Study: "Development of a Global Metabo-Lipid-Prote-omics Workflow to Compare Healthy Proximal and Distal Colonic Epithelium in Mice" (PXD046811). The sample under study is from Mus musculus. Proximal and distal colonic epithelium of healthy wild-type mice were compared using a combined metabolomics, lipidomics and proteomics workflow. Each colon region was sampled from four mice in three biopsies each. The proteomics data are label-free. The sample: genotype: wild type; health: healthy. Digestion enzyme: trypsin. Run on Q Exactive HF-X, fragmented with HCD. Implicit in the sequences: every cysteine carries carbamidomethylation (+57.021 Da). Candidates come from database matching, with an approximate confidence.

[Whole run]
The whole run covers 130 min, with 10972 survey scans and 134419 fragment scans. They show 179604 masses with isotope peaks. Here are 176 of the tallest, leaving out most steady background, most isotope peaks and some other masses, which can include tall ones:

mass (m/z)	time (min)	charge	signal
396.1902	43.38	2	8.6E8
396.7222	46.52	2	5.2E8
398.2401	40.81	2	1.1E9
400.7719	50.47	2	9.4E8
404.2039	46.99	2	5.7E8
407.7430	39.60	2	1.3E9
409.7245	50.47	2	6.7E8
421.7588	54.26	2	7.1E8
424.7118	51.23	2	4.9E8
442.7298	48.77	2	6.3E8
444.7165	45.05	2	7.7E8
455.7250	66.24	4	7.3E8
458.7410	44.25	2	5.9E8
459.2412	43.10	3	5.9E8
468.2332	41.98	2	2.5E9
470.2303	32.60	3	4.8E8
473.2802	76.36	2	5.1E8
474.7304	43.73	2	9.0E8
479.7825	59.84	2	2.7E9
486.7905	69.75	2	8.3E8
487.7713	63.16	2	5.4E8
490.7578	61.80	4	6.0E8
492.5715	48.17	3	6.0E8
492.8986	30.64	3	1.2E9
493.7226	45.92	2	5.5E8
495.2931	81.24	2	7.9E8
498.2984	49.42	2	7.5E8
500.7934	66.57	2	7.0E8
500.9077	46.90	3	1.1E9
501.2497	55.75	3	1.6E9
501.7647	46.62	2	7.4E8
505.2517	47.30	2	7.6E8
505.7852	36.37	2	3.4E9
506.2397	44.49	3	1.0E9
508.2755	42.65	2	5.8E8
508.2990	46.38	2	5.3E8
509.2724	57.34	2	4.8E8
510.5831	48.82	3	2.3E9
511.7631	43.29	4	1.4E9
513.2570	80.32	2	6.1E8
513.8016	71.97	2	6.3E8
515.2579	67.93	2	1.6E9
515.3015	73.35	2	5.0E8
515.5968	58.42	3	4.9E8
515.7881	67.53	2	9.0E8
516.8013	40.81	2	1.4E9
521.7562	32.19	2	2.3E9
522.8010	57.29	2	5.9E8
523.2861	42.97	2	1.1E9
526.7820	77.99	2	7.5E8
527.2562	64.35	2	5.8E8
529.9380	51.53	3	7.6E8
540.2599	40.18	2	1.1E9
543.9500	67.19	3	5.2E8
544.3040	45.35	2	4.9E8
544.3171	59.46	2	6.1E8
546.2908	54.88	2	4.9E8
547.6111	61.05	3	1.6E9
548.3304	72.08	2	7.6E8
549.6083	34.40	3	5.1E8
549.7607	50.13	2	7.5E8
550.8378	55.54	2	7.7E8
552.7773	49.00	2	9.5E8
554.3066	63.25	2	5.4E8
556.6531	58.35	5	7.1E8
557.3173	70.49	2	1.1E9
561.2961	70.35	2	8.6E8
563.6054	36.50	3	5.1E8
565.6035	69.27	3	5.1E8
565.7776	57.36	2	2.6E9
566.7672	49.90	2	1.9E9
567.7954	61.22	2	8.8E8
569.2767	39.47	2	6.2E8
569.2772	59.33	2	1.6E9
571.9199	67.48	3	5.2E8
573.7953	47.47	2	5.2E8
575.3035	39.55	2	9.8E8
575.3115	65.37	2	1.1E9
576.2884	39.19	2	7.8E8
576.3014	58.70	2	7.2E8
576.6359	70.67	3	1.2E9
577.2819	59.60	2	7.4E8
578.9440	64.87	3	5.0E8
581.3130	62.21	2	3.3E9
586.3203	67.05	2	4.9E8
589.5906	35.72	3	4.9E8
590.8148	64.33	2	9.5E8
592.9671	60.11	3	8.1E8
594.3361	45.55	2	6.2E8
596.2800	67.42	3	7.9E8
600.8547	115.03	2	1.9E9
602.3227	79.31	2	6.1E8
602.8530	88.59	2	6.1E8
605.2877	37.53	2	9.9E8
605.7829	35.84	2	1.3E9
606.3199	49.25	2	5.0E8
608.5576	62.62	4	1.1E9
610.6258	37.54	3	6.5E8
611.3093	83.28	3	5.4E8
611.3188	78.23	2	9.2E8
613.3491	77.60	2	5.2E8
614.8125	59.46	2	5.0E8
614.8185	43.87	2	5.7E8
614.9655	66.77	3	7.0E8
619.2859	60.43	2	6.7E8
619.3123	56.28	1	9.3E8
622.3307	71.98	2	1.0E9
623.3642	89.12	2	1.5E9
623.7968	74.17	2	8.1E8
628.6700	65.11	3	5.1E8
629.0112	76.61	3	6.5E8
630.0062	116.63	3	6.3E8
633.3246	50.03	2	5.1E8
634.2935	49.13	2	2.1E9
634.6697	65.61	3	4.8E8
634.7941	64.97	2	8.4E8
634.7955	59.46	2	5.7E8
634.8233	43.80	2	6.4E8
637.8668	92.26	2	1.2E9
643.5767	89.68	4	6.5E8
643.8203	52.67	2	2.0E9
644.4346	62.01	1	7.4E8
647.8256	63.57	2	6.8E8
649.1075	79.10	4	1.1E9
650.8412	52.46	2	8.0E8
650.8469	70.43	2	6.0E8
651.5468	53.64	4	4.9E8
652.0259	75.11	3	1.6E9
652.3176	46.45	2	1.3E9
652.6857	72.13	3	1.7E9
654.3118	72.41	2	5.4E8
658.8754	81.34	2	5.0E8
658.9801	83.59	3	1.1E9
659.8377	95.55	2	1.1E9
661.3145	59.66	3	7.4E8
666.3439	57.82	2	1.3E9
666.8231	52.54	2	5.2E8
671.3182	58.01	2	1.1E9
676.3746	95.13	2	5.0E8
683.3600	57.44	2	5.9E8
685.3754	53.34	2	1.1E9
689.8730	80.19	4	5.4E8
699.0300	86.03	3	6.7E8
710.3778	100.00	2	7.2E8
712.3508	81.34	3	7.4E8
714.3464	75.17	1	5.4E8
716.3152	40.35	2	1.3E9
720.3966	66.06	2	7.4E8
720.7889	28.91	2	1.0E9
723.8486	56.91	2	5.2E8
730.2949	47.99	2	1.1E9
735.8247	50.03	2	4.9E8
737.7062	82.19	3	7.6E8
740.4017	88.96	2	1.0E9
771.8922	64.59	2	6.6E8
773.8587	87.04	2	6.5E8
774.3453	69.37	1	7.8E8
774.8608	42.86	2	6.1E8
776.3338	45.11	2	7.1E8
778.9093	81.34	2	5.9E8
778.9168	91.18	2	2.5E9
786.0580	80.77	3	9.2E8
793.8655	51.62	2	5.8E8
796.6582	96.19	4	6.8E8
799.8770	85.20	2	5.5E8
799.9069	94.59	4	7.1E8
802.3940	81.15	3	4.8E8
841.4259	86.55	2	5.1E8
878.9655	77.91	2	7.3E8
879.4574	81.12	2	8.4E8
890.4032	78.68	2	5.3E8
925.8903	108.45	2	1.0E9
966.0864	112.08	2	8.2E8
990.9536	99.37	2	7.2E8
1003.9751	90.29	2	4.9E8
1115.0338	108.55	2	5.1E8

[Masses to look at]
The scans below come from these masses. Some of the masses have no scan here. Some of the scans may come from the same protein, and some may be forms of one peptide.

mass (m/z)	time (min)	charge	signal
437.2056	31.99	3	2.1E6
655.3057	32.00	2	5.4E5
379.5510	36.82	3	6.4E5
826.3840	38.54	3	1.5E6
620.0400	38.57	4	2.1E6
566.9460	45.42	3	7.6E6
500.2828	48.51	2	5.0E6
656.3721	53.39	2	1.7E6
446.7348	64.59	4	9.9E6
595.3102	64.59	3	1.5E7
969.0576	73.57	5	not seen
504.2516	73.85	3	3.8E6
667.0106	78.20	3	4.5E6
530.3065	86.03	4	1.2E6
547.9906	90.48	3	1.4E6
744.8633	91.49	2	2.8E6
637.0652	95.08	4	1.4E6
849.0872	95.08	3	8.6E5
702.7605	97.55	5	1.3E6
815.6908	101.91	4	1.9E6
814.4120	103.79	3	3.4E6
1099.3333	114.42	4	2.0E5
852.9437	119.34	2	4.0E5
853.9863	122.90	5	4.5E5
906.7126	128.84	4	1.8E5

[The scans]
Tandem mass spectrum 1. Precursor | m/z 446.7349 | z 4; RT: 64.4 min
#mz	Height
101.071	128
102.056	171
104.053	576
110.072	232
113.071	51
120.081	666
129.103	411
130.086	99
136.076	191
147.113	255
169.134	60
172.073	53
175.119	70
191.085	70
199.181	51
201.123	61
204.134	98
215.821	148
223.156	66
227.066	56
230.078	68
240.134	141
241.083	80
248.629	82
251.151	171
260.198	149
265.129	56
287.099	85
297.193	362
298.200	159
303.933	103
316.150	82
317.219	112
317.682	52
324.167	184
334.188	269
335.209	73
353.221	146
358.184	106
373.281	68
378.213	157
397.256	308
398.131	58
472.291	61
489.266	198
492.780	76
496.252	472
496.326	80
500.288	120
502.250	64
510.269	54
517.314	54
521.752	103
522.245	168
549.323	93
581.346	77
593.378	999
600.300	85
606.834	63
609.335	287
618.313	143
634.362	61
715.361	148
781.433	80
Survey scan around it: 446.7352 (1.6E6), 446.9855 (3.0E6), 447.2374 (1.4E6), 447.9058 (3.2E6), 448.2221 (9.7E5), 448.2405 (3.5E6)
Ranking: {"QKLFQEDNGMPVHLK": 0.99}
Protein: Cytochrome c oxidase subunit 7A2, mitochondrial (Cox7a2, P48771)
Assigned peaks:
101.071  a1+
102.056  Imm-E
104.053  Imm-M
110.072  Imm-H
120.081  Imm-F
129.103  y1-H2O+
130.086  y1-NH3+
147.113  y1+
172.073  internal NG
223.156  internal HL-CO
230.078  internal DN
240.134  b2-NH3+
251.151  internal HL
260.198  y2+
287.099  internal DNG
297.193  y5++
334.188  internal PVH
353.221  b3-NH3+
397.256  y3+
496.326  y4+
500.288  b4-NH3+
502.250  b8++
517.314  b4+
521.752  b9-H2O++
522.245  b9-NH3++
593.378  y5+

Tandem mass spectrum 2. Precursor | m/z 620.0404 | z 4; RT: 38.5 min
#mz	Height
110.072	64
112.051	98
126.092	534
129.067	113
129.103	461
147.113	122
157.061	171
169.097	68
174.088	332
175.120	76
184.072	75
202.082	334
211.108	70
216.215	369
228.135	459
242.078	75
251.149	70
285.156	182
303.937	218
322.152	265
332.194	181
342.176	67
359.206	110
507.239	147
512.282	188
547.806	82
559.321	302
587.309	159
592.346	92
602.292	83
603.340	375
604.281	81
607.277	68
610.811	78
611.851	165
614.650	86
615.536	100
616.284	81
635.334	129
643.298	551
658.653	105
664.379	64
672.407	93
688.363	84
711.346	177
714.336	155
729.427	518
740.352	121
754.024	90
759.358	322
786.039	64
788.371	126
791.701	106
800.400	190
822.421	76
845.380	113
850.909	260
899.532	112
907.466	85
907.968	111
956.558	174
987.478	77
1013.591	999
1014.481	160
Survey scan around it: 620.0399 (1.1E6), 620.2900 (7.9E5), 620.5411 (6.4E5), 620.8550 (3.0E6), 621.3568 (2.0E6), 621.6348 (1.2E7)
Ranking: {"NSGSGTCLTSQDKKPAMAPCNPR": 0.99}
Protein: Polypeptide N-acetylgalactosaminyltransferase 6 (Galnt6, Q8C7U7)
Assigned peaks:
174.088  a2+
175.120  y1+
184.072  b2-H2O+
202.082  b2+
242.078  b3-NH3+
322.152  y5++
507.239  y9++
615.536  parent-H2O++++
635.334  y11++
643.298  y5+
658.653  y17+++
711.346  y19+++
714.336  y6+
740.352  y20+++
759.358  y21+++
788.371  y22+++
800.400  y14++
845.380  y7+
850.909  y15++
907.466  y16++
907.968  y16++ isotope
987.478  y17++

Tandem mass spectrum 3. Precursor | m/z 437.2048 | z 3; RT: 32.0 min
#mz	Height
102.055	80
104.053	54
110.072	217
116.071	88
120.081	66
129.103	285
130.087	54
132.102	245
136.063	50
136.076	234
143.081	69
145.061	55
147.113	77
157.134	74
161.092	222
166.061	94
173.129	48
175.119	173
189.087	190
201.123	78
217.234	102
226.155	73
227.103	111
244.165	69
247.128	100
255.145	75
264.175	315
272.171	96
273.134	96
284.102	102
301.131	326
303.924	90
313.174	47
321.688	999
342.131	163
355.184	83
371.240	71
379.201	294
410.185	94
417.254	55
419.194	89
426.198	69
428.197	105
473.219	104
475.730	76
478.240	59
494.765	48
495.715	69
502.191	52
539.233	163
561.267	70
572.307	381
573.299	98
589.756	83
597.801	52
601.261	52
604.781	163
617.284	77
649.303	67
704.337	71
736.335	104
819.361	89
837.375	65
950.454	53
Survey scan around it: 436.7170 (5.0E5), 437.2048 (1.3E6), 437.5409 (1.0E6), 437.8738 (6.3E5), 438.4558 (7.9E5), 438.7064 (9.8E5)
Ranking: {"TSGNPKHDPEDL": 0.99}
Protein: Protein canopy homolog 4 (Cnpy4, Q8BQ47)
Assigned peaks:
102.055  Imm-E
110.072  Imm-H
132.102  y1+
161.092  a2+
189.087  b2+
247.128  y2+
342.131  internal DPE
410.185  b8-H2O++
419.194  b8++
473.219  y4+
475.730  y8++
478.240  internal PKHD
561.267  y10++
589.756  b11++
604.781  y11++
704.337  b7-H2O+
819.361  b8-H2O+
837.375  b8+
950.454  y8+

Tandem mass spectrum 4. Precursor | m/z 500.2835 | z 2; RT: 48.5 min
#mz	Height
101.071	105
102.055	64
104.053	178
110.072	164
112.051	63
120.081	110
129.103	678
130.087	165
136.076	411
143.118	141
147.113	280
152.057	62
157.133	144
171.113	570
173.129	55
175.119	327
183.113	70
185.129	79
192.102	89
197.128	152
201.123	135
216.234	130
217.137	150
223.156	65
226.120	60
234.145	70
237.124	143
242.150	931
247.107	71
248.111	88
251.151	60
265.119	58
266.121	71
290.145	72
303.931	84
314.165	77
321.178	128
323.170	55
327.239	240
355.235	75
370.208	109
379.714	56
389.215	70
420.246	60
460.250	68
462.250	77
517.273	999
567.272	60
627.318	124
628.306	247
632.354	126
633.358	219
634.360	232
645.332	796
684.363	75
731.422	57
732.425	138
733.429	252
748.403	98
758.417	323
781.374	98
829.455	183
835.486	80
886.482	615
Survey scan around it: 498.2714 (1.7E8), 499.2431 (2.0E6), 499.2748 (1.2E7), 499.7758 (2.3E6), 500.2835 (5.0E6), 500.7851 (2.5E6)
Ranking: {"IGALQGAVDR": 0.99}
Protein: Conserved oligomeric Golgi complex subunit 5 (Cog5, Q8C0L8)
Assigned peaks:
101.071  Imm-Q
143.118  a2+
157.133  internal AL-CO
171.113  b2+
175.119  y1+
185.129  internal AL
242.150  b3+
290.145  y2+
314.165  y6-H2O++
323.170  y6++
327.239  a4+
355.235  b4+
370.208  internal GALQ
379.714  y7++
389.215  y3+
460.250  y4+
517.273  y5+
627.318  y6-H2O+
628.306  y6-NH3+
645.332  y6+
758.417  y7+
829.455  y8+
886.482  y9+

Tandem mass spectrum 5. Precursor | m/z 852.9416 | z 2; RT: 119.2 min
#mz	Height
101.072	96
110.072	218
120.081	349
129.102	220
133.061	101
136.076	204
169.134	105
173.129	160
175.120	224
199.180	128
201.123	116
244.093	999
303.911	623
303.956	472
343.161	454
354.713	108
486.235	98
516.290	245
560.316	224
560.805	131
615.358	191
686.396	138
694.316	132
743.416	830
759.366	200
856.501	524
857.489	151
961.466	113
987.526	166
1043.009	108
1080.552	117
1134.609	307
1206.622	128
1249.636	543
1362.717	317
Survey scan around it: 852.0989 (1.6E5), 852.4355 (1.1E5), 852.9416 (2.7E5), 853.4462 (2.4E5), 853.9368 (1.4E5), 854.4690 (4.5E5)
Ranking: {"DQVLDFMLGAVNNIR": 0.99}
Protein: Polypeptide N-acetylgalactosaminyltransferase 6 (Galnt6, Q8C7U7)
Assigned peaks:
101.072  Imm-Q
120.081  Imm-F
175.120  y1+
244.093  b2+
343.161  b3+
516.290  y4+
615.358  y5+
686.396  y6+
743.416  y7+
856.501  y8+
1134.609  y10+
1249.636  y11+
1362.717  y12+

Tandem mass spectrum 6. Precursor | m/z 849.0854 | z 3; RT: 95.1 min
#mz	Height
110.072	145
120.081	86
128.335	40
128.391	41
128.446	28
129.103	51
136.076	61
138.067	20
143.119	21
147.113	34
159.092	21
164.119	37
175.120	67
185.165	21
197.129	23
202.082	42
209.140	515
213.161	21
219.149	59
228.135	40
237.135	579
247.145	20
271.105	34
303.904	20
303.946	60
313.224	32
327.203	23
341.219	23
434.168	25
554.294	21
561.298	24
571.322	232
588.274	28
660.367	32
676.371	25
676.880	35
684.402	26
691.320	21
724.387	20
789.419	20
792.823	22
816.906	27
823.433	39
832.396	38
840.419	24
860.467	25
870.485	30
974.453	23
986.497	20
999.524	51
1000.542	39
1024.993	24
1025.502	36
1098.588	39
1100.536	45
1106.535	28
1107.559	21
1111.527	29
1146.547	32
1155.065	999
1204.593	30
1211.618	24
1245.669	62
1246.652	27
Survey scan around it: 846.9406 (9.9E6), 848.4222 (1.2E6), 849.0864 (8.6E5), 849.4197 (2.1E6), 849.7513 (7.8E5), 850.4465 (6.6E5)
Ranking: {"HVPYSLSETRLEEALENLCER": 0.90}
Protein: Protein canopy homolog 4 (Cnpy4, Q8BQ47)
Assigned peaks:
110.072  Imm-H
136.076  Imm-Y
175.120  y1+
197.129  internal VP
209.140  a2+
228.135  internal NL
237.135  b2+
691.320  y5+
816.906  y13++
1024.993  y17++
1025.502  y17++ isotope
1106.535  y18++
1146.547  y19-NH3++
1155.065  y19++
1204.593  y20++
Probably mixed in: NSSYFVEWIPNNVK, 2+, precursor 848.92. Ions: y1+ 147.113, b2+ 202.082, y5+ 571.322, y6+ 684.402, y7+ 870.485, y8+ 999.524, y10+ 1245.669

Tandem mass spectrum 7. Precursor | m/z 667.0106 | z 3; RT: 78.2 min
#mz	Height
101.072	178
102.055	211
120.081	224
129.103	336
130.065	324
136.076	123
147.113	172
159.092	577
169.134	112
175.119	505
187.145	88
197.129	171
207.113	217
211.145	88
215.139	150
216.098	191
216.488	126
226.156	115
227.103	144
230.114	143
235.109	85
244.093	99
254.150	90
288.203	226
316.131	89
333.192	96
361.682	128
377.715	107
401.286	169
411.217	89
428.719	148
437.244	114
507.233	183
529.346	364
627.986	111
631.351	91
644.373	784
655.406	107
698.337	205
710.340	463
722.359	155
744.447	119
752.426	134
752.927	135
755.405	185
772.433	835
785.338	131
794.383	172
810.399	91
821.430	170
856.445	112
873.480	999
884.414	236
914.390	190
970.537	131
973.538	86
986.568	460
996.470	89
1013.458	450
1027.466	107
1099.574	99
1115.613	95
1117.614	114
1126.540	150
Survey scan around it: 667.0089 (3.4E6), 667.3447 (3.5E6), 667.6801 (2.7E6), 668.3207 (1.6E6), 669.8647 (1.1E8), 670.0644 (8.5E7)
Ranking: {"VPKDEEWELTQDQLIR": 0.99}
Protein: Polypeptide N-acetylgalactosaminyltransferase 6 (Galnt6, Q8C7U7)
Assigned peaks:
101.072  Imm-Q
102.055  Imm-E
159.092  Imm-W
169.134  a2+
175.119  y1+
187.145  internal LT-CO
197.129  b2+
215.139  internal LT
216.098  internal QD-CO
226.156  internal PK
230.114  internal TQ
244.093  internal QD
288.203  y2+
316.131  internal EW
377.715  y6-H2O++
401.286  y3+
437.244  y7++
507.233  b8++
529.346  y4+
644.373  y5+
698.337  b6+
755.405  y6-NH3+
772.433  y6+
873.480  y7+
884.414  b7+
986.568  y8+
1013.458  b8+
1115.613  y9+
1126.540  b9+

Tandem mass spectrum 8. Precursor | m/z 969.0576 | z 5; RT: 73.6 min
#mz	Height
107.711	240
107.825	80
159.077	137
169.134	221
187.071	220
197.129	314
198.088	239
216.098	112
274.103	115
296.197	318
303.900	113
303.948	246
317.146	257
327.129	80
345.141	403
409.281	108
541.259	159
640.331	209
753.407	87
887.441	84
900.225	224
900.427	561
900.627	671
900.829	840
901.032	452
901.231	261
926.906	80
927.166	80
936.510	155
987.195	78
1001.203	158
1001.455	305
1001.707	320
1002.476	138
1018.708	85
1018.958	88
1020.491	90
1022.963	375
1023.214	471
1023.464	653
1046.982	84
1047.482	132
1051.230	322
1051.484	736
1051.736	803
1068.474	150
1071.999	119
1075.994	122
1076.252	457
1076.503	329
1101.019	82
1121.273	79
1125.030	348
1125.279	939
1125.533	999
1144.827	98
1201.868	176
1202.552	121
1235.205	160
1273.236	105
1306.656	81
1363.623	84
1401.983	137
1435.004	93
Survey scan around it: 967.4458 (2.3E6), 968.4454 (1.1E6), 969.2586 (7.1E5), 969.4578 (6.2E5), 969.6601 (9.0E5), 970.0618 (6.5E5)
Ranking: no confident match

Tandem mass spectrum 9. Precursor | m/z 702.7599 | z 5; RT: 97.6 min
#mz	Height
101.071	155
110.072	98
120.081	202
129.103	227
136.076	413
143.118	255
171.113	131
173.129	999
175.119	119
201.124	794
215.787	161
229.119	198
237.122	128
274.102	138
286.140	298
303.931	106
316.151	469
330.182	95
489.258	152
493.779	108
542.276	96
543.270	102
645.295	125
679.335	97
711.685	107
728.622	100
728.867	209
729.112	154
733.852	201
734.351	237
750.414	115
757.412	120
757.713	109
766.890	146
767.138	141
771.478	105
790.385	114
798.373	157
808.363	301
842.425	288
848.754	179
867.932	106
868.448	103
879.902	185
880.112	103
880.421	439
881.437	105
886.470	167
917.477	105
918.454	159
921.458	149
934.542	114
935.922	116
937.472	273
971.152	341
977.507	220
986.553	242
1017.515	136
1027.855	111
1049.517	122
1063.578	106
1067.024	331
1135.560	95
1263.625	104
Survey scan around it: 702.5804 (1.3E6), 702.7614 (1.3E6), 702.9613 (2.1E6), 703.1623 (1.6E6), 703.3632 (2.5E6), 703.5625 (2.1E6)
Ranking: {"TVDLGLTGDLGVVHPSLGDSANKLEENVHYFGR": 0.99}
Protein: Complex I assembly factor ACAD9, mitochondrial (Acad9, Q8JZN5)
Assigned peaks:
110.072  Imm-H
120.081  Imm-F
136.076  Imm-Y
143.118  internal LG-CO
171.113  internal LG
173.129  a2+
175.119  y1+
201.124  b2+
229.119  internal DL
274.102  internal TGD
286.140  internal DLG
316.151  b3+
542.276  y4+
679.335  y5+
711.685  y19+++
757.412  b8+
790.385  y21+++
842.425  y23+++
880.112  y24+++
918.454  y16++
937.472  y26+++
971.152  y27+++
1027.855  y29+++
1067.024  y19++
1135.560  y20++
1263.625  y10+

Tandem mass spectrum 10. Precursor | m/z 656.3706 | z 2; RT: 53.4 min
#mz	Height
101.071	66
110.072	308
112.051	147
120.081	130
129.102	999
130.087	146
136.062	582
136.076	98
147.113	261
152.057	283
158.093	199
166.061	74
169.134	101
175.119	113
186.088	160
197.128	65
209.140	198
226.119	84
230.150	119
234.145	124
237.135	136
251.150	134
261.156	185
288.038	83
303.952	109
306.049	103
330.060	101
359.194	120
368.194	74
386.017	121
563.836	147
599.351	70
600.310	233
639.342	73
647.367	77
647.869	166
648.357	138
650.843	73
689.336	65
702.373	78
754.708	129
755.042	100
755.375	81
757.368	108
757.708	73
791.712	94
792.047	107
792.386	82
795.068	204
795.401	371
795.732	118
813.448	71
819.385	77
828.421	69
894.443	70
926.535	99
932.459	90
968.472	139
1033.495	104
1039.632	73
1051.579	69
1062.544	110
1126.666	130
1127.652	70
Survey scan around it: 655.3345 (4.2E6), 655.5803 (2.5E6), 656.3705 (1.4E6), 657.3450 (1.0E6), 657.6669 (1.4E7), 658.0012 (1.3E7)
Ranking: {"NASLIRPLGEGGK": 0.99}
Protein: Conserved oligomeric Golgi complex subunit 5 (Cog5, Q8C0L8)
Assigned peaks:
129.102  y1-H2O+
130.087  y1-NH3+
147.113  y1+
158.093  a2+
186.088  b2+
261.156  y3+
368.194  b4-H2O+
563.836  y11++
599.351  y12++
639.342  y7-H2O+
647.367  parent-H2O++
647.869  parent-NH3++
813.448  y8+
926.535  y9+
1039.632  y10+
1051.579  b10+
1126.666  y11+

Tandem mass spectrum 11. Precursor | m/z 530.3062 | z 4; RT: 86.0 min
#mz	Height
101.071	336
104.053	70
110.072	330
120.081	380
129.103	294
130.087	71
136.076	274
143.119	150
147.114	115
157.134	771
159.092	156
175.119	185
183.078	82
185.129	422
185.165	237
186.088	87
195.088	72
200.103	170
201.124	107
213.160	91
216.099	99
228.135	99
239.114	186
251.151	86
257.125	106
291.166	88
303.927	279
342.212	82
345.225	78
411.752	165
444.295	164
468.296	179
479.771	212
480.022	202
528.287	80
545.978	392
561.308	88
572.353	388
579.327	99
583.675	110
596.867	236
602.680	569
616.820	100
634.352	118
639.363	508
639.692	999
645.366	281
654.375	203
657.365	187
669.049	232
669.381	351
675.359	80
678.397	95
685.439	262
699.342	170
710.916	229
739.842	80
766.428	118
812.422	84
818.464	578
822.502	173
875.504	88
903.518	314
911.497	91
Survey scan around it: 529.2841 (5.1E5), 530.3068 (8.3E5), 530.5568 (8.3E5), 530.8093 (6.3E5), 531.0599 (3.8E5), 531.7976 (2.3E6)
Ranking: {"LAQGISQLDKELHLQVVAR": 0.99}
Protein: Conserved oligomeric Golgi complex subunit 5 (Cog5, Q8C0L8)
Assigned peaks:
101.071  Imm-Q
110.072  Imm-H
157.134  a2+
175.119  y1+
185.129  b2+
186.088  internal QG
200.103  internal AQ
201.124  internal IS
216.099  internal SQ
228.135  internal QV
251.151  internal LH
257.125  internal AQG
345.225  y3+
411.752  y7++
444.295  y4+
468.296  y8++
545.978  y14+++
572.353  y5+
583.675  y15+++
596.867  y10++
602.680  y16+++
645.366  y17+++
654.375  y11++
669.049  y18+++
669.381  y18+++ isotope
685.439  y6+
710.916  y12++
766.428  y13-NH3++
818.464  y14++
822.502  y7+
903.518  y16++

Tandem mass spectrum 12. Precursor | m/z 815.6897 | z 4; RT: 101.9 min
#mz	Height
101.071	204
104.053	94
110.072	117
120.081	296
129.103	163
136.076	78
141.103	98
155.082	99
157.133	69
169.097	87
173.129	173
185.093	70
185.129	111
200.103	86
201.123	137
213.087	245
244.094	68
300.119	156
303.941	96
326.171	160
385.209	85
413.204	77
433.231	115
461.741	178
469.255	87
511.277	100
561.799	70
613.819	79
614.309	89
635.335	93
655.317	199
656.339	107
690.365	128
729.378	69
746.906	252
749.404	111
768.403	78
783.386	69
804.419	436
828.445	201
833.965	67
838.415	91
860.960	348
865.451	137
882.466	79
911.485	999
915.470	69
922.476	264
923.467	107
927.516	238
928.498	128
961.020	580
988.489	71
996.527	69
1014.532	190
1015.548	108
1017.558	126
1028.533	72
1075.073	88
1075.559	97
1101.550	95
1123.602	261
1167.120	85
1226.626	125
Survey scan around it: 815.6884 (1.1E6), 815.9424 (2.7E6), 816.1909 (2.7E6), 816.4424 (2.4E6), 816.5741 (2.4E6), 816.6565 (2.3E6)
Ranking: {"IAEDKTAVVSPDIVTIDLNTFQFSRPVQR": 0.99}
Protein: Polypeptide N-acetylgalactosaminyltransferase 6 (Galnt6, Q8C7U7)
Assigned peaks:
101.071  Imm-Q
120.081  Imm-F
157.133  a2+
173.129  internal VT-CO
185.093  internal SP
185.129  b2+
201.123  internal VT
213.087  internal PD
300.119  internal SPD
326.171  internal PDI
413.204  internal SPDI
613.819  b12++
690.365  y11++
729.378  b7+
746.906  y12++
749.404  y19+++
804.419  y13++
828.445  b8+
860.960  y14++
911.485  y15++
927.516  b9+
961.020  y16++
996.527  b10-H2O+
1017.558  y8+
1075.073  y18++
1123.602  y19++
1167.120  y20++
1226.626  b12+

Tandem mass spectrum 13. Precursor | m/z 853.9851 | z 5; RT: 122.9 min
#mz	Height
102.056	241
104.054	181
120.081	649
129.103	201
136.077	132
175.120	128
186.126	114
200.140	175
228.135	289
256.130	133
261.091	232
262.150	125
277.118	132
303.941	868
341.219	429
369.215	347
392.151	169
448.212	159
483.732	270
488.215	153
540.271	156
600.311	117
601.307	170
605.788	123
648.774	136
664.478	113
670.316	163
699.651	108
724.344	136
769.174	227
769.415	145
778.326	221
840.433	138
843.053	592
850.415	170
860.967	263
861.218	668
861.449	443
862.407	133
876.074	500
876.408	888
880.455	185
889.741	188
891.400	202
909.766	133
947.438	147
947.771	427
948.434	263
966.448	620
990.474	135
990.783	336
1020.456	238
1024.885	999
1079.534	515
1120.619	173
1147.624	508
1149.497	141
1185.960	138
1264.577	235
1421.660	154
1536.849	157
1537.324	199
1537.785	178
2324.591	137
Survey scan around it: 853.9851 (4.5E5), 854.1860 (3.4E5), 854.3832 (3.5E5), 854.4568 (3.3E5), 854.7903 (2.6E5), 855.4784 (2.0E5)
Ranking: {"KQCETMLEEFEDVVGDWYFHHQEQPLQHFLCER at M+1": 0.30, "KQCETMLEEFEDVVGDWYFHHQ(deam)EQPLQHFLCER": 0.30, "KQCETMLEEFEDVVGDWYFHHQEQ(deam)PLQHFLCER": 0.25}
Protein: Protein canopy homolog 4 (Cnpy4, Q8BQ47)
Assigned peaks (best match):
102.056  Imm-E
104.054  Imm-M
120.081  Imm-F
136.077  Imm-Y
175.120  y1+
600.311  y9++
648.774  b10++
724.344  y5+
778.326  b6+
843.053  y19+++
876.074  y20+++
876.408  y20+++ isotope
891.400  b7+
947.438  y22+++
947.771  y22+++ isotope
1020.456  b8+
1149.497  b9+

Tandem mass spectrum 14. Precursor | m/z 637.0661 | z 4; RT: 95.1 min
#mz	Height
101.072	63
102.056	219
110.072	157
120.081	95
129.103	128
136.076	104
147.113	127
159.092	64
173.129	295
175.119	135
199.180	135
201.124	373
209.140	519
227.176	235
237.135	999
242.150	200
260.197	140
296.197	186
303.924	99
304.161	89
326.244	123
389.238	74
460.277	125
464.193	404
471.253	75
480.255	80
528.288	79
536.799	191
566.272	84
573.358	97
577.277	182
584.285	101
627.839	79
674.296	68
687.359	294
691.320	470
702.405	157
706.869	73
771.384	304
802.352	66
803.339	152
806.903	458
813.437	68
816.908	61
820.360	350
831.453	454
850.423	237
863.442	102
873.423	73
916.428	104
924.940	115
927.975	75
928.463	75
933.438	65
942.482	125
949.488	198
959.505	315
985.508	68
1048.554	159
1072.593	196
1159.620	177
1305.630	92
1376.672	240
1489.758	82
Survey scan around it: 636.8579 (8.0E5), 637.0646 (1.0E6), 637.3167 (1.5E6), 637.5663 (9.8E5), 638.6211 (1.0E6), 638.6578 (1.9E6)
Same neutral mass as scan 6, at another charge and at about the same time. Recurring here: that scan's b2+, y1+, y5+ and y13++.
Ranking: {"HVPYSLSETRLEEALENLCER": 0.99}
Protein: Protein canopy homolog 4 (Cnpy4, Q8BQ47)
Assigned peaks:
102.056  Imm-E
110.072  Imm-H
136.076  Imm-Y
175.119  y1+
209.140  a2+
237.135  b2+
304.161  y2+
464.193  y3+
566.272  b5-H2O+
577.277  y4+
584.285  b5+
674.296  y5-NH3+
691.320  y5+
706.869  b12++
771.384  b13++
802.352  y6-H2O+
803.339  y6-NH3+
806.903  b14++
816.908  y13++
820.360  y6+
863.442  b15++
916.428  y7-NH3+
924.940  y15++
927.975  b16++
933.438  y7+
Probably mixed in: LSLQEELAELK, 2+, precursor 636.86. Ions: y1+ 147.113, b2+ 201.124, y2+ 260.197, y3+ 389.238, y4+ 460.277, y5+ 573.358, y6+ 702.405, b7+ 813.437, y8+ 959.505, y9+ 1072.593, y10+ 1159.620

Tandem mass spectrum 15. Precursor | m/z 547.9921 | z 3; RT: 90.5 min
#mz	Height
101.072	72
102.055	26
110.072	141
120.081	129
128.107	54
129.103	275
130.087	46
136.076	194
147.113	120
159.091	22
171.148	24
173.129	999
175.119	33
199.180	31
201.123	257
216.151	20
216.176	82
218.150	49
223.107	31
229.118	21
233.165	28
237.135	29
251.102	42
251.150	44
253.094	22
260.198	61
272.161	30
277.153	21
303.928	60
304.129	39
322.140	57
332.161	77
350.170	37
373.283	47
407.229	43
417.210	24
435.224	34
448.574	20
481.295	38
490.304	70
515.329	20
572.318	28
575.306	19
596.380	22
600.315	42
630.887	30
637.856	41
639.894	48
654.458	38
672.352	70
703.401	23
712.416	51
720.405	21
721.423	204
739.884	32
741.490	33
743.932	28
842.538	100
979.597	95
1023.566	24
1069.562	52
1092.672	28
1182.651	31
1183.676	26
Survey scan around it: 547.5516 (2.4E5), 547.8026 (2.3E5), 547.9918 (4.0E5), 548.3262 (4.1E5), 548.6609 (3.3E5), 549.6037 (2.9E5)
Ranking: {"TVYSVLHTSPAILLK": 0.99}
Protein: Polypeptide N-acetylgalactosaminyltransferase 6 (Galnt6, Q8C7U7)
Assigned peaks:
110.072  Imm-H
129.103  y1-H2O+
130.087  y1-NH3+
136.076  Imm-Y
147.113  y1+
173.129  a2+
201.123  b2+
223.107  internal YS-CO
251.102  internal YS
251.150  internal LH
260.198  y2+
332.161  internal VYS-H2O
350.170  internal VYS
373.283  y3+
481.295  y9-H2O++
490.304  y9++
596.380  y11++
630.887  y12-H2O++
639.894  y12++
654.458  y6+
712.416  y13-H2O++
721.423  y13++
741.490  y7+
842.538  y8+
979.597  y9+
1092.672  y10+

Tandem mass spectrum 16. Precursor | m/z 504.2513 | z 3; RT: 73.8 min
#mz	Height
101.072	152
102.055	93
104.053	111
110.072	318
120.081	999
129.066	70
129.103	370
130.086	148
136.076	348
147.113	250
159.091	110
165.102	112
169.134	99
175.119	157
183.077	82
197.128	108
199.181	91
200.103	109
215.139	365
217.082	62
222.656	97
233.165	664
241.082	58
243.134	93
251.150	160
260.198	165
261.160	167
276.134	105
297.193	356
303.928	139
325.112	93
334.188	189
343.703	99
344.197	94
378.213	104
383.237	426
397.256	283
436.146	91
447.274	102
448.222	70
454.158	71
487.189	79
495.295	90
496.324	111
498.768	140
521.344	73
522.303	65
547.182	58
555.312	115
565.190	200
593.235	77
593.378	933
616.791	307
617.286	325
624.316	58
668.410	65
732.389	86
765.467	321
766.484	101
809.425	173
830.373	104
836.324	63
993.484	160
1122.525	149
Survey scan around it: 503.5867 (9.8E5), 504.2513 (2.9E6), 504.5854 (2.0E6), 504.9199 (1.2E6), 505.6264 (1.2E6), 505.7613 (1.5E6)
Against scan 1, the neutral mass is about 273.18 Da lighter. The peaks in common include scan 1's y1+, y2+, y3+, y4+, y5+ and y5++.
Ranking: {"LFQEDN(-nh3)GMPVHLK": 0.70}
Protein: Cytochrome c oxidase subunit 7A2, mitochondrial (Cox7a2, P48771), if the peptide is right
Assigned peaks:
101.072  Imm-Q
102.055  Imm-E
104.053  Imm-M
110.072  Imm-H
120.081  Imm-F
129.103  y1-H2O+
130.086  y1-NH3+
147.113  y1+
169.134  internal PV-CO
197.128  internal PV
233.165  a2+
251.150  internal HL
260.198  y2+
261.160  b2+
276.134  internal FQ
297.193  y5++
334.188  internal PVH
397.256  y3+
447.274  internal PVHL
496.324  y4+
593.378  y5+
616.791  y11-H2O++
617.286  y11-NH3++
993.484  y9+
1122.525  y10+

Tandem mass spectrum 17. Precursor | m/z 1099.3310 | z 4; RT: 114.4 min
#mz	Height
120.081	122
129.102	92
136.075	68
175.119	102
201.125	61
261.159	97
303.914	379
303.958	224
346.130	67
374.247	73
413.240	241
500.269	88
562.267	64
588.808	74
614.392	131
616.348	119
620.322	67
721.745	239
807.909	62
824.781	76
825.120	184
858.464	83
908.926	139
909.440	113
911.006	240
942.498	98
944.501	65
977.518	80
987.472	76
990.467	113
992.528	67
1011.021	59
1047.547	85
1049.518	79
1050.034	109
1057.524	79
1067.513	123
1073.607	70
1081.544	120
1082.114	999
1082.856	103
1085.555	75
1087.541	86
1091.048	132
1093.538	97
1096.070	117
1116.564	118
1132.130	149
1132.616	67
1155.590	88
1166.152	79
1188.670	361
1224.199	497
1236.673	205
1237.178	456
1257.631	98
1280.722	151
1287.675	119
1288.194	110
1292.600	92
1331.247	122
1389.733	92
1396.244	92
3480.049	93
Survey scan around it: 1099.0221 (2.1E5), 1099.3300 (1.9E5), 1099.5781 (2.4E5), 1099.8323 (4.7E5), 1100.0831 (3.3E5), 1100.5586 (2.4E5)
Ranking: {"LLESKEELDSLMTDETIANVPILILGNKIDRPEAISEER": 0.60}
Protein: Small COPII coat GTPase SAR1B (Sar1b, Q9CQC9), if the peptide is right
Assigned peaks:
175.119  y1+
500.269  internal KEEL
620.322  b11-H2O++
721.745  y19+++
908.926  b16-H2O++
942.498  b8+
1057.524  b9+
1073.607  y19-NH3++
1082.114  y19++
1116.564  b20++
1188.670  y21++
1224.199  y22++
1280.722  y23++
1331.247  y24++

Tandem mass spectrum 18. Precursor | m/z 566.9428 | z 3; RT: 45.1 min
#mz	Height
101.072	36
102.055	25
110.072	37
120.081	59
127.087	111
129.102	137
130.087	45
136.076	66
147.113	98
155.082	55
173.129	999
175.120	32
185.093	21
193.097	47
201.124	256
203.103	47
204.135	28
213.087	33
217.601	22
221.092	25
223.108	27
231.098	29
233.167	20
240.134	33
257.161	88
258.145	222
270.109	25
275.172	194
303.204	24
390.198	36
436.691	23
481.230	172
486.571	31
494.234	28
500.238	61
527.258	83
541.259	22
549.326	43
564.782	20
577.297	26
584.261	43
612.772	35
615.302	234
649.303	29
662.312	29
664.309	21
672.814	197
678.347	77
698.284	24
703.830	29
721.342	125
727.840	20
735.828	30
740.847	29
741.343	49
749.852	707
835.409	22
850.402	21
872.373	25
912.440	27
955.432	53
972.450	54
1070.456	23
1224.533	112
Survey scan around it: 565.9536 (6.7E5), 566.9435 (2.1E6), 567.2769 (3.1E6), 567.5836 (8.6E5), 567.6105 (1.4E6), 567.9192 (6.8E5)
Ranking: {"SLGPDTRPPECVDQK": 0.99}
Protein: Polypeptide N-acetylgalactosaminyltransferase 6 (Galnt6, Q8C7U7)
Assigned peaks:
101.072  Imm-Q
102.055  Imm-E
127.087  internal GP-CO
129.102  y1-H2O+
130.087  y1-NH3+
147.113  y1+
155.082  internal GP
173.129  a2+
185.093  internal PD-CO
201.124  b2+
213.087  internal PD
240.134  b3-H2O+
257.161  y2-H2O+
258.145  b3+
270.109  internal GPD
275.172  y2+
390.198  y3+
481.230  y12+++
500.238  y13+++
564.782  y9++
615.302  y10++
649.303  y5+
672.814  y11++
698.284  internal PPECVD
703.830  b13-H2O++
721.342  y12++
740.847  y13-H2O++
741.343  y13-NH3++
749.852  y13++
972.450  y8+

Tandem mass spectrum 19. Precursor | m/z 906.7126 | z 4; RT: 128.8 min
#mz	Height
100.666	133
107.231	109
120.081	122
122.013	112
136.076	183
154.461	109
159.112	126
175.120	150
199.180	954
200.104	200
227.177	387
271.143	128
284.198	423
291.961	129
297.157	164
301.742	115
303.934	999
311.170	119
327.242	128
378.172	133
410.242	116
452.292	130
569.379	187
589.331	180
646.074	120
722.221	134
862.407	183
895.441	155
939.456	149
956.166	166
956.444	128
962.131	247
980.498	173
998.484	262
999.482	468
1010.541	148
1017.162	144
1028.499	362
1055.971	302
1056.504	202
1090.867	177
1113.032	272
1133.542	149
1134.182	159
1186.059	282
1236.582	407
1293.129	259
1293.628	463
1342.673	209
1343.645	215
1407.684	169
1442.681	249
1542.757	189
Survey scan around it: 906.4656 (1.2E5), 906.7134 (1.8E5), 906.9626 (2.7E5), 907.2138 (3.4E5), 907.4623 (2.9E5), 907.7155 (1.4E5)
Ranking: {"LLGASVAQAEVLTFLDAHCECFHGWLEPLLAR": 0.90}
Protein: Polypeptide N-acetylgalactosaminyltransferase 6 (Galnt6, Q8C7U7)
Assigned peaks:
120.081  Imm-F
175.120  y1+
199.180  a2+
200.104  internal AQ
227.177  b2+
271.143  internal AQA
284.198  b3+
569.379  y5+
862.407  y21+++
895.441  y22+++
962.131  y24+++
998.484  y16++
1028.499  y26+++
1055.971  y17++
1186.059  y19++
1236.582  y20++
1293.129  y21++
1293.628  y21++ isotope
1342.673  y22++
1442.681  y24++

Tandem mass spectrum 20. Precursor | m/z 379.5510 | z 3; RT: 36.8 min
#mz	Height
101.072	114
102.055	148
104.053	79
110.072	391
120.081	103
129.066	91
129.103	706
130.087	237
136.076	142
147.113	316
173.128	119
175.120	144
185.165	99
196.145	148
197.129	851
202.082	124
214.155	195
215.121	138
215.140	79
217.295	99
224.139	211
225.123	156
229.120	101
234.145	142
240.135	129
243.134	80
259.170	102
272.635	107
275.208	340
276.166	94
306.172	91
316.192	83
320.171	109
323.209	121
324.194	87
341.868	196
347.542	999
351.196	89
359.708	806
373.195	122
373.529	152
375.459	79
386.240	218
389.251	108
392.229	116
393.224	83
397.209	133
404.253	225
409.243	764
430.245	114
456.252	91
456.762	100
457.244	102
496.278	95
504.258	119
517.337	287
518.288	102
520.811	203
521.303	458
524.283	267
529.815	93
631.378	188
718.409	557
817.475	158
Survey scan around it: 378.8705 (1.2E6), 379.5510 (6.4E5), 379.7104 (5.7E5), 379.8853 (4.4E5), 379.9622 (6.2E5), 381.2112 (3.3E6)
Ranking: {"AIFSVLDLMK": 0.50, "LYDILEKNK at M+1": 0.30}
More than one sequence is compatible with the scan.
Protein: T-complex protein 11-like protein 1 (Tcp11l1, Q8BTG3), if the peptide is right
Assigned peaks (best match):
104.053  Imm-M
120.081  Imm-F
129.103  y1-H2O+
130.087  y1-NH3+
147.113  y1+
351.196  y6-NH3++
359.708  y6++
518.288  b5+
631.378  b6+
718.409  y6+

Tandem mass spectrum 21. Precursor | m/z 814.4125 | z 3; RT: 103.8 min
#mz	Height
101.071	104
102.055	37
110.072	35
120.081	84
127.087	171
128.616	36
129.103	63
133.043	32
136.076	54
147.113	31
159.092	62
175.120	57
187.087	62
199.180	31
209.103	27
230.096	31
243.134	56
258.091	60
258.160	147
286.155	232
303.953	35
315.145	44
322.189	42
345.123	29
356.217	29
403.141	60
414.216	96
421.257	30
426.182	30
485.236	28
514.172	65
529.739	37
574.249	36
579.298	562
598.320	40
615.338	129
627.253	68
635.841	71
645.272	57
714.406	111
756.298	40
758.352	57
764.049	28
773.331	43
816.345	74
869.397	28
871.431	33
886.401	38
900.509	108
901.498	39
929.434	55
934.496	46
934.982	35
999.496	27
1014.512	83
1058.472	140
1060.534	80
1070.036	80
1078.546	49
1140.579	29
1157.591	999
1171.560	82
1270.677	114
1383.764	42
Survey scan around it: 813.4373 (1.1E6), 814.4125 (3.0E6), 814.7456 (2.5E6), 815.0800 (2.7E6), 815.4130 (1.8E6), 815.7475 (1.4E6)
Ranking: {"VWQCGGQLEIIPCSVVGHVFR": 0.99}
Protein: Polypeptide N-acetylgalactosaminyltransferase 6 (Galnt6, Q8C7U7)
Assigned peaks:
101.071  Imm-Q
102.055  Imm-E
110.072  Imm-H
120.081  Imm-F
133.043  Imm-C(cam)
159.092  Imm-W
175.120  y1+
230.096  internal PC-CO
243.134  internal LE
258.091  internal PC
258.160  a2+
286.155  b2+
315.145  internal WQ
322.189  y2+
345.123  internal PCS
356.217  internal LEI
403.141  internal QCGG
414.216  b3+
421.257  y3+
574.249  b4+
579.298  y10++
598.320  y5-NH3+
615.338  y5+
635.841  y11++
714.406  y6+
816.345  b7+
900.509  y8+
929.434  b8+
934.496  y17++
1014.512  y18++
1058.472  b9+
1060.534  y9+
1070.036  y19-NH3++
1078.546  y19++
1140.579  y10-NH3+
1157.591  y10+
1171.560  b10+
1270.677  y11+
1383.764  y12+

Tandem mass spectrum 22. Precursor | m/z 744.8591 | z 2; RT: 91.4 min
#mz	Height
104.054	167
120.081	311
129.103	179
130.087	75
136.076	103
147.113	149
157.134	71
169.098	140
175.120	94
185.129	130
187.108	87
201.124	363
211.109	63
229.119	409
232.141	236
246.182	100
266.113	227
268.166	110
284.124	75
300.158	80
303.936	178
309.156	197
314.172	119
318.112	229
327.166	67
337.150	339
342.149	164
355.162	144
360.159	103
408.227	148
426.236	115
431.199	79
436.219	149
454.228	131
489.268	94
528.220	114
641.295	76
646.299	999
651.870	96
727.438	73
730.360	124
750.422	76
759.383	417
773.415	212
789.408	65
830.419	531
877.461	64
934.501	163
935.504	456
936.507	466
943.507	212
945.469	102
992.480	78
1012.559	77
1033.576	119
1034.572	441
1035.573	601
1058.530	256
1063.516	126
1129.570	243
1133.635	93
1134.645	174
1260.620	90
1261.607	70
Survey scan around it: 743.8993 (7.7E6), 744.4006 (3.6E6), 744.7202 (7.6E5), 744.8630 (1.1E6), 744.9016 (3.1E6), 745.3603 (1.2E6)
Ranking: {"EVMADLALPMADGR": 0.90}
Protein: Prostacyclin synthase (Ptgis, O35074)
Assigned peaks:
104.054  Imm-M
175.120  y1+
201.124  a2+
211.109  b2-H2O+
229.119  b2+
232.141  y2+
300.158  internal ADL
318.112  internal MAD
342.149  b3-H2O+
360.159  b3+
431.199  b4+
641.295  b6-H2O+
646.299  y6+
759.383  y7+
830.419  y8+
943.507  y9+
1058.530  y10+
1129.570  y11+
1260.620  y12+

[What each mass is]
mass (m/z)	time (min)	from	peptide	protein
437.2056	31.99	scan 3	TSGNPKHDPEDL	Cnpy4
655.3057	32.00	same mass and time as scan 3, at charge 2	TSGNPKHDPEDL	Cnpy4
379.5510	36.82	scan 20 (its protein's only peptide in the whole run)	AIFSVLDLMK (only a guess)	Tcp11l1, if the peptide is right (rests on one peptide)
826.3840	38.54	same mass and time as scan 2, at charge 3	NSGSGTCLTSQDKKPAMAPCNPR	Galnt6
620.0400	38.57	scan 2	NSGSGTCLTSQDKKPAMAPCNPR	Galnt6
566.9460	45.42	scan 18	SLGPDTRPPECVDQK	Galnt6
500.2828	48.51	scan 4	IGALQGAVDR	Cog5
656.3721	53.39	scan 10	NASLIRPLGEGGK	Cog5
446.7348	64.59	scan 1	QKLFQEDNGMPVHLK	Cox7a2
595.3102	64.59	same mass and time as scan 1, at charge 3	QKLFQEDNGMPVHLK	Cox7a2
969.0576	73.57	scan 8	unassigned	-
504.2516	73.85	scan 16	LFQEDN(-nh3)GMPVHLK (uncertain)	Cox7a2, if the peptide is right
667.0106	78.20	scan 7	VPKDEEWELTQDQLIR	Galnt6
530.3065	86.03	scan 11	LAQGISQLDKELHLQVVAR	Cog5
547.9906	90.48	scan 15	TVYSVLHTSPAILLK	Galnt6
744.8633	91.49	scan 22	EVMADLALPMADGR	Ptgis
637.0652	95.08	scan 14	HVPYSLSETRLEEALENLCER	Cnpy4
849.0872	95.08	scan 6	HVPYSLSETRLEEALENLCER	Cnpy4
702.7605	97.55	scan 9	TVDLGLTGDLGVVHPSLGDSANKLEENVHYFGR	Acad9
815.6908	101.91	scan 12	IAEDKTAVVSPDIVTIDLNTFQFSRPVQR	Galnt6
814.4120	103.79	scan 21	VWQCGGQLEIIPCSVVGHVFR	Galnt6
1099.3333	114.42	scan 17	LLESKEELDSLMTDETIANVPILILGNKIDRPEAISEER (uncertain)	Sar1b, if the peptide is right
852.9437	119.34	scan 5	DQVLDFMLGAVNNIR	Galnt6
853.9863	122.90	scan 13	KQCETMLEEFEDVVGDWYFHHQEQPLQHFLCER at M+1 (modification uncertain)	Cnpy4
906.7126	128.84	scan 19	LLGASVAQAEVLTFLDAHCECFHGWLEPLLAR	Galnt6

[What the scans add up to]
- Scans 2, 5, 7, 12, 15, 18, 19 and 21: 8 peptides of Polypeptide N-acetylgalactosaminyltransferase 6 (Galnt6, Q8C7U7). These scans cover residues 51-65, 155-169, 196-210, 254-314, 390-410 and 575-613 of its 622 residues.
- Scans 3, 6, 13 and 14: 3 peptides of Protein canopy homolog 4 (Cnpy4, Q8BQ47). These scans cover residues 82-102, 160-192 and 234-245 of its 245 residues.
- Scans 4, 10 and 11: 3 peptides of Conserved oligomeric Golgi complex subunit 5 (Cog5, Q8C0L8). These scans cover residues 64-82, 107-116 and 676-688 of its 829 residues.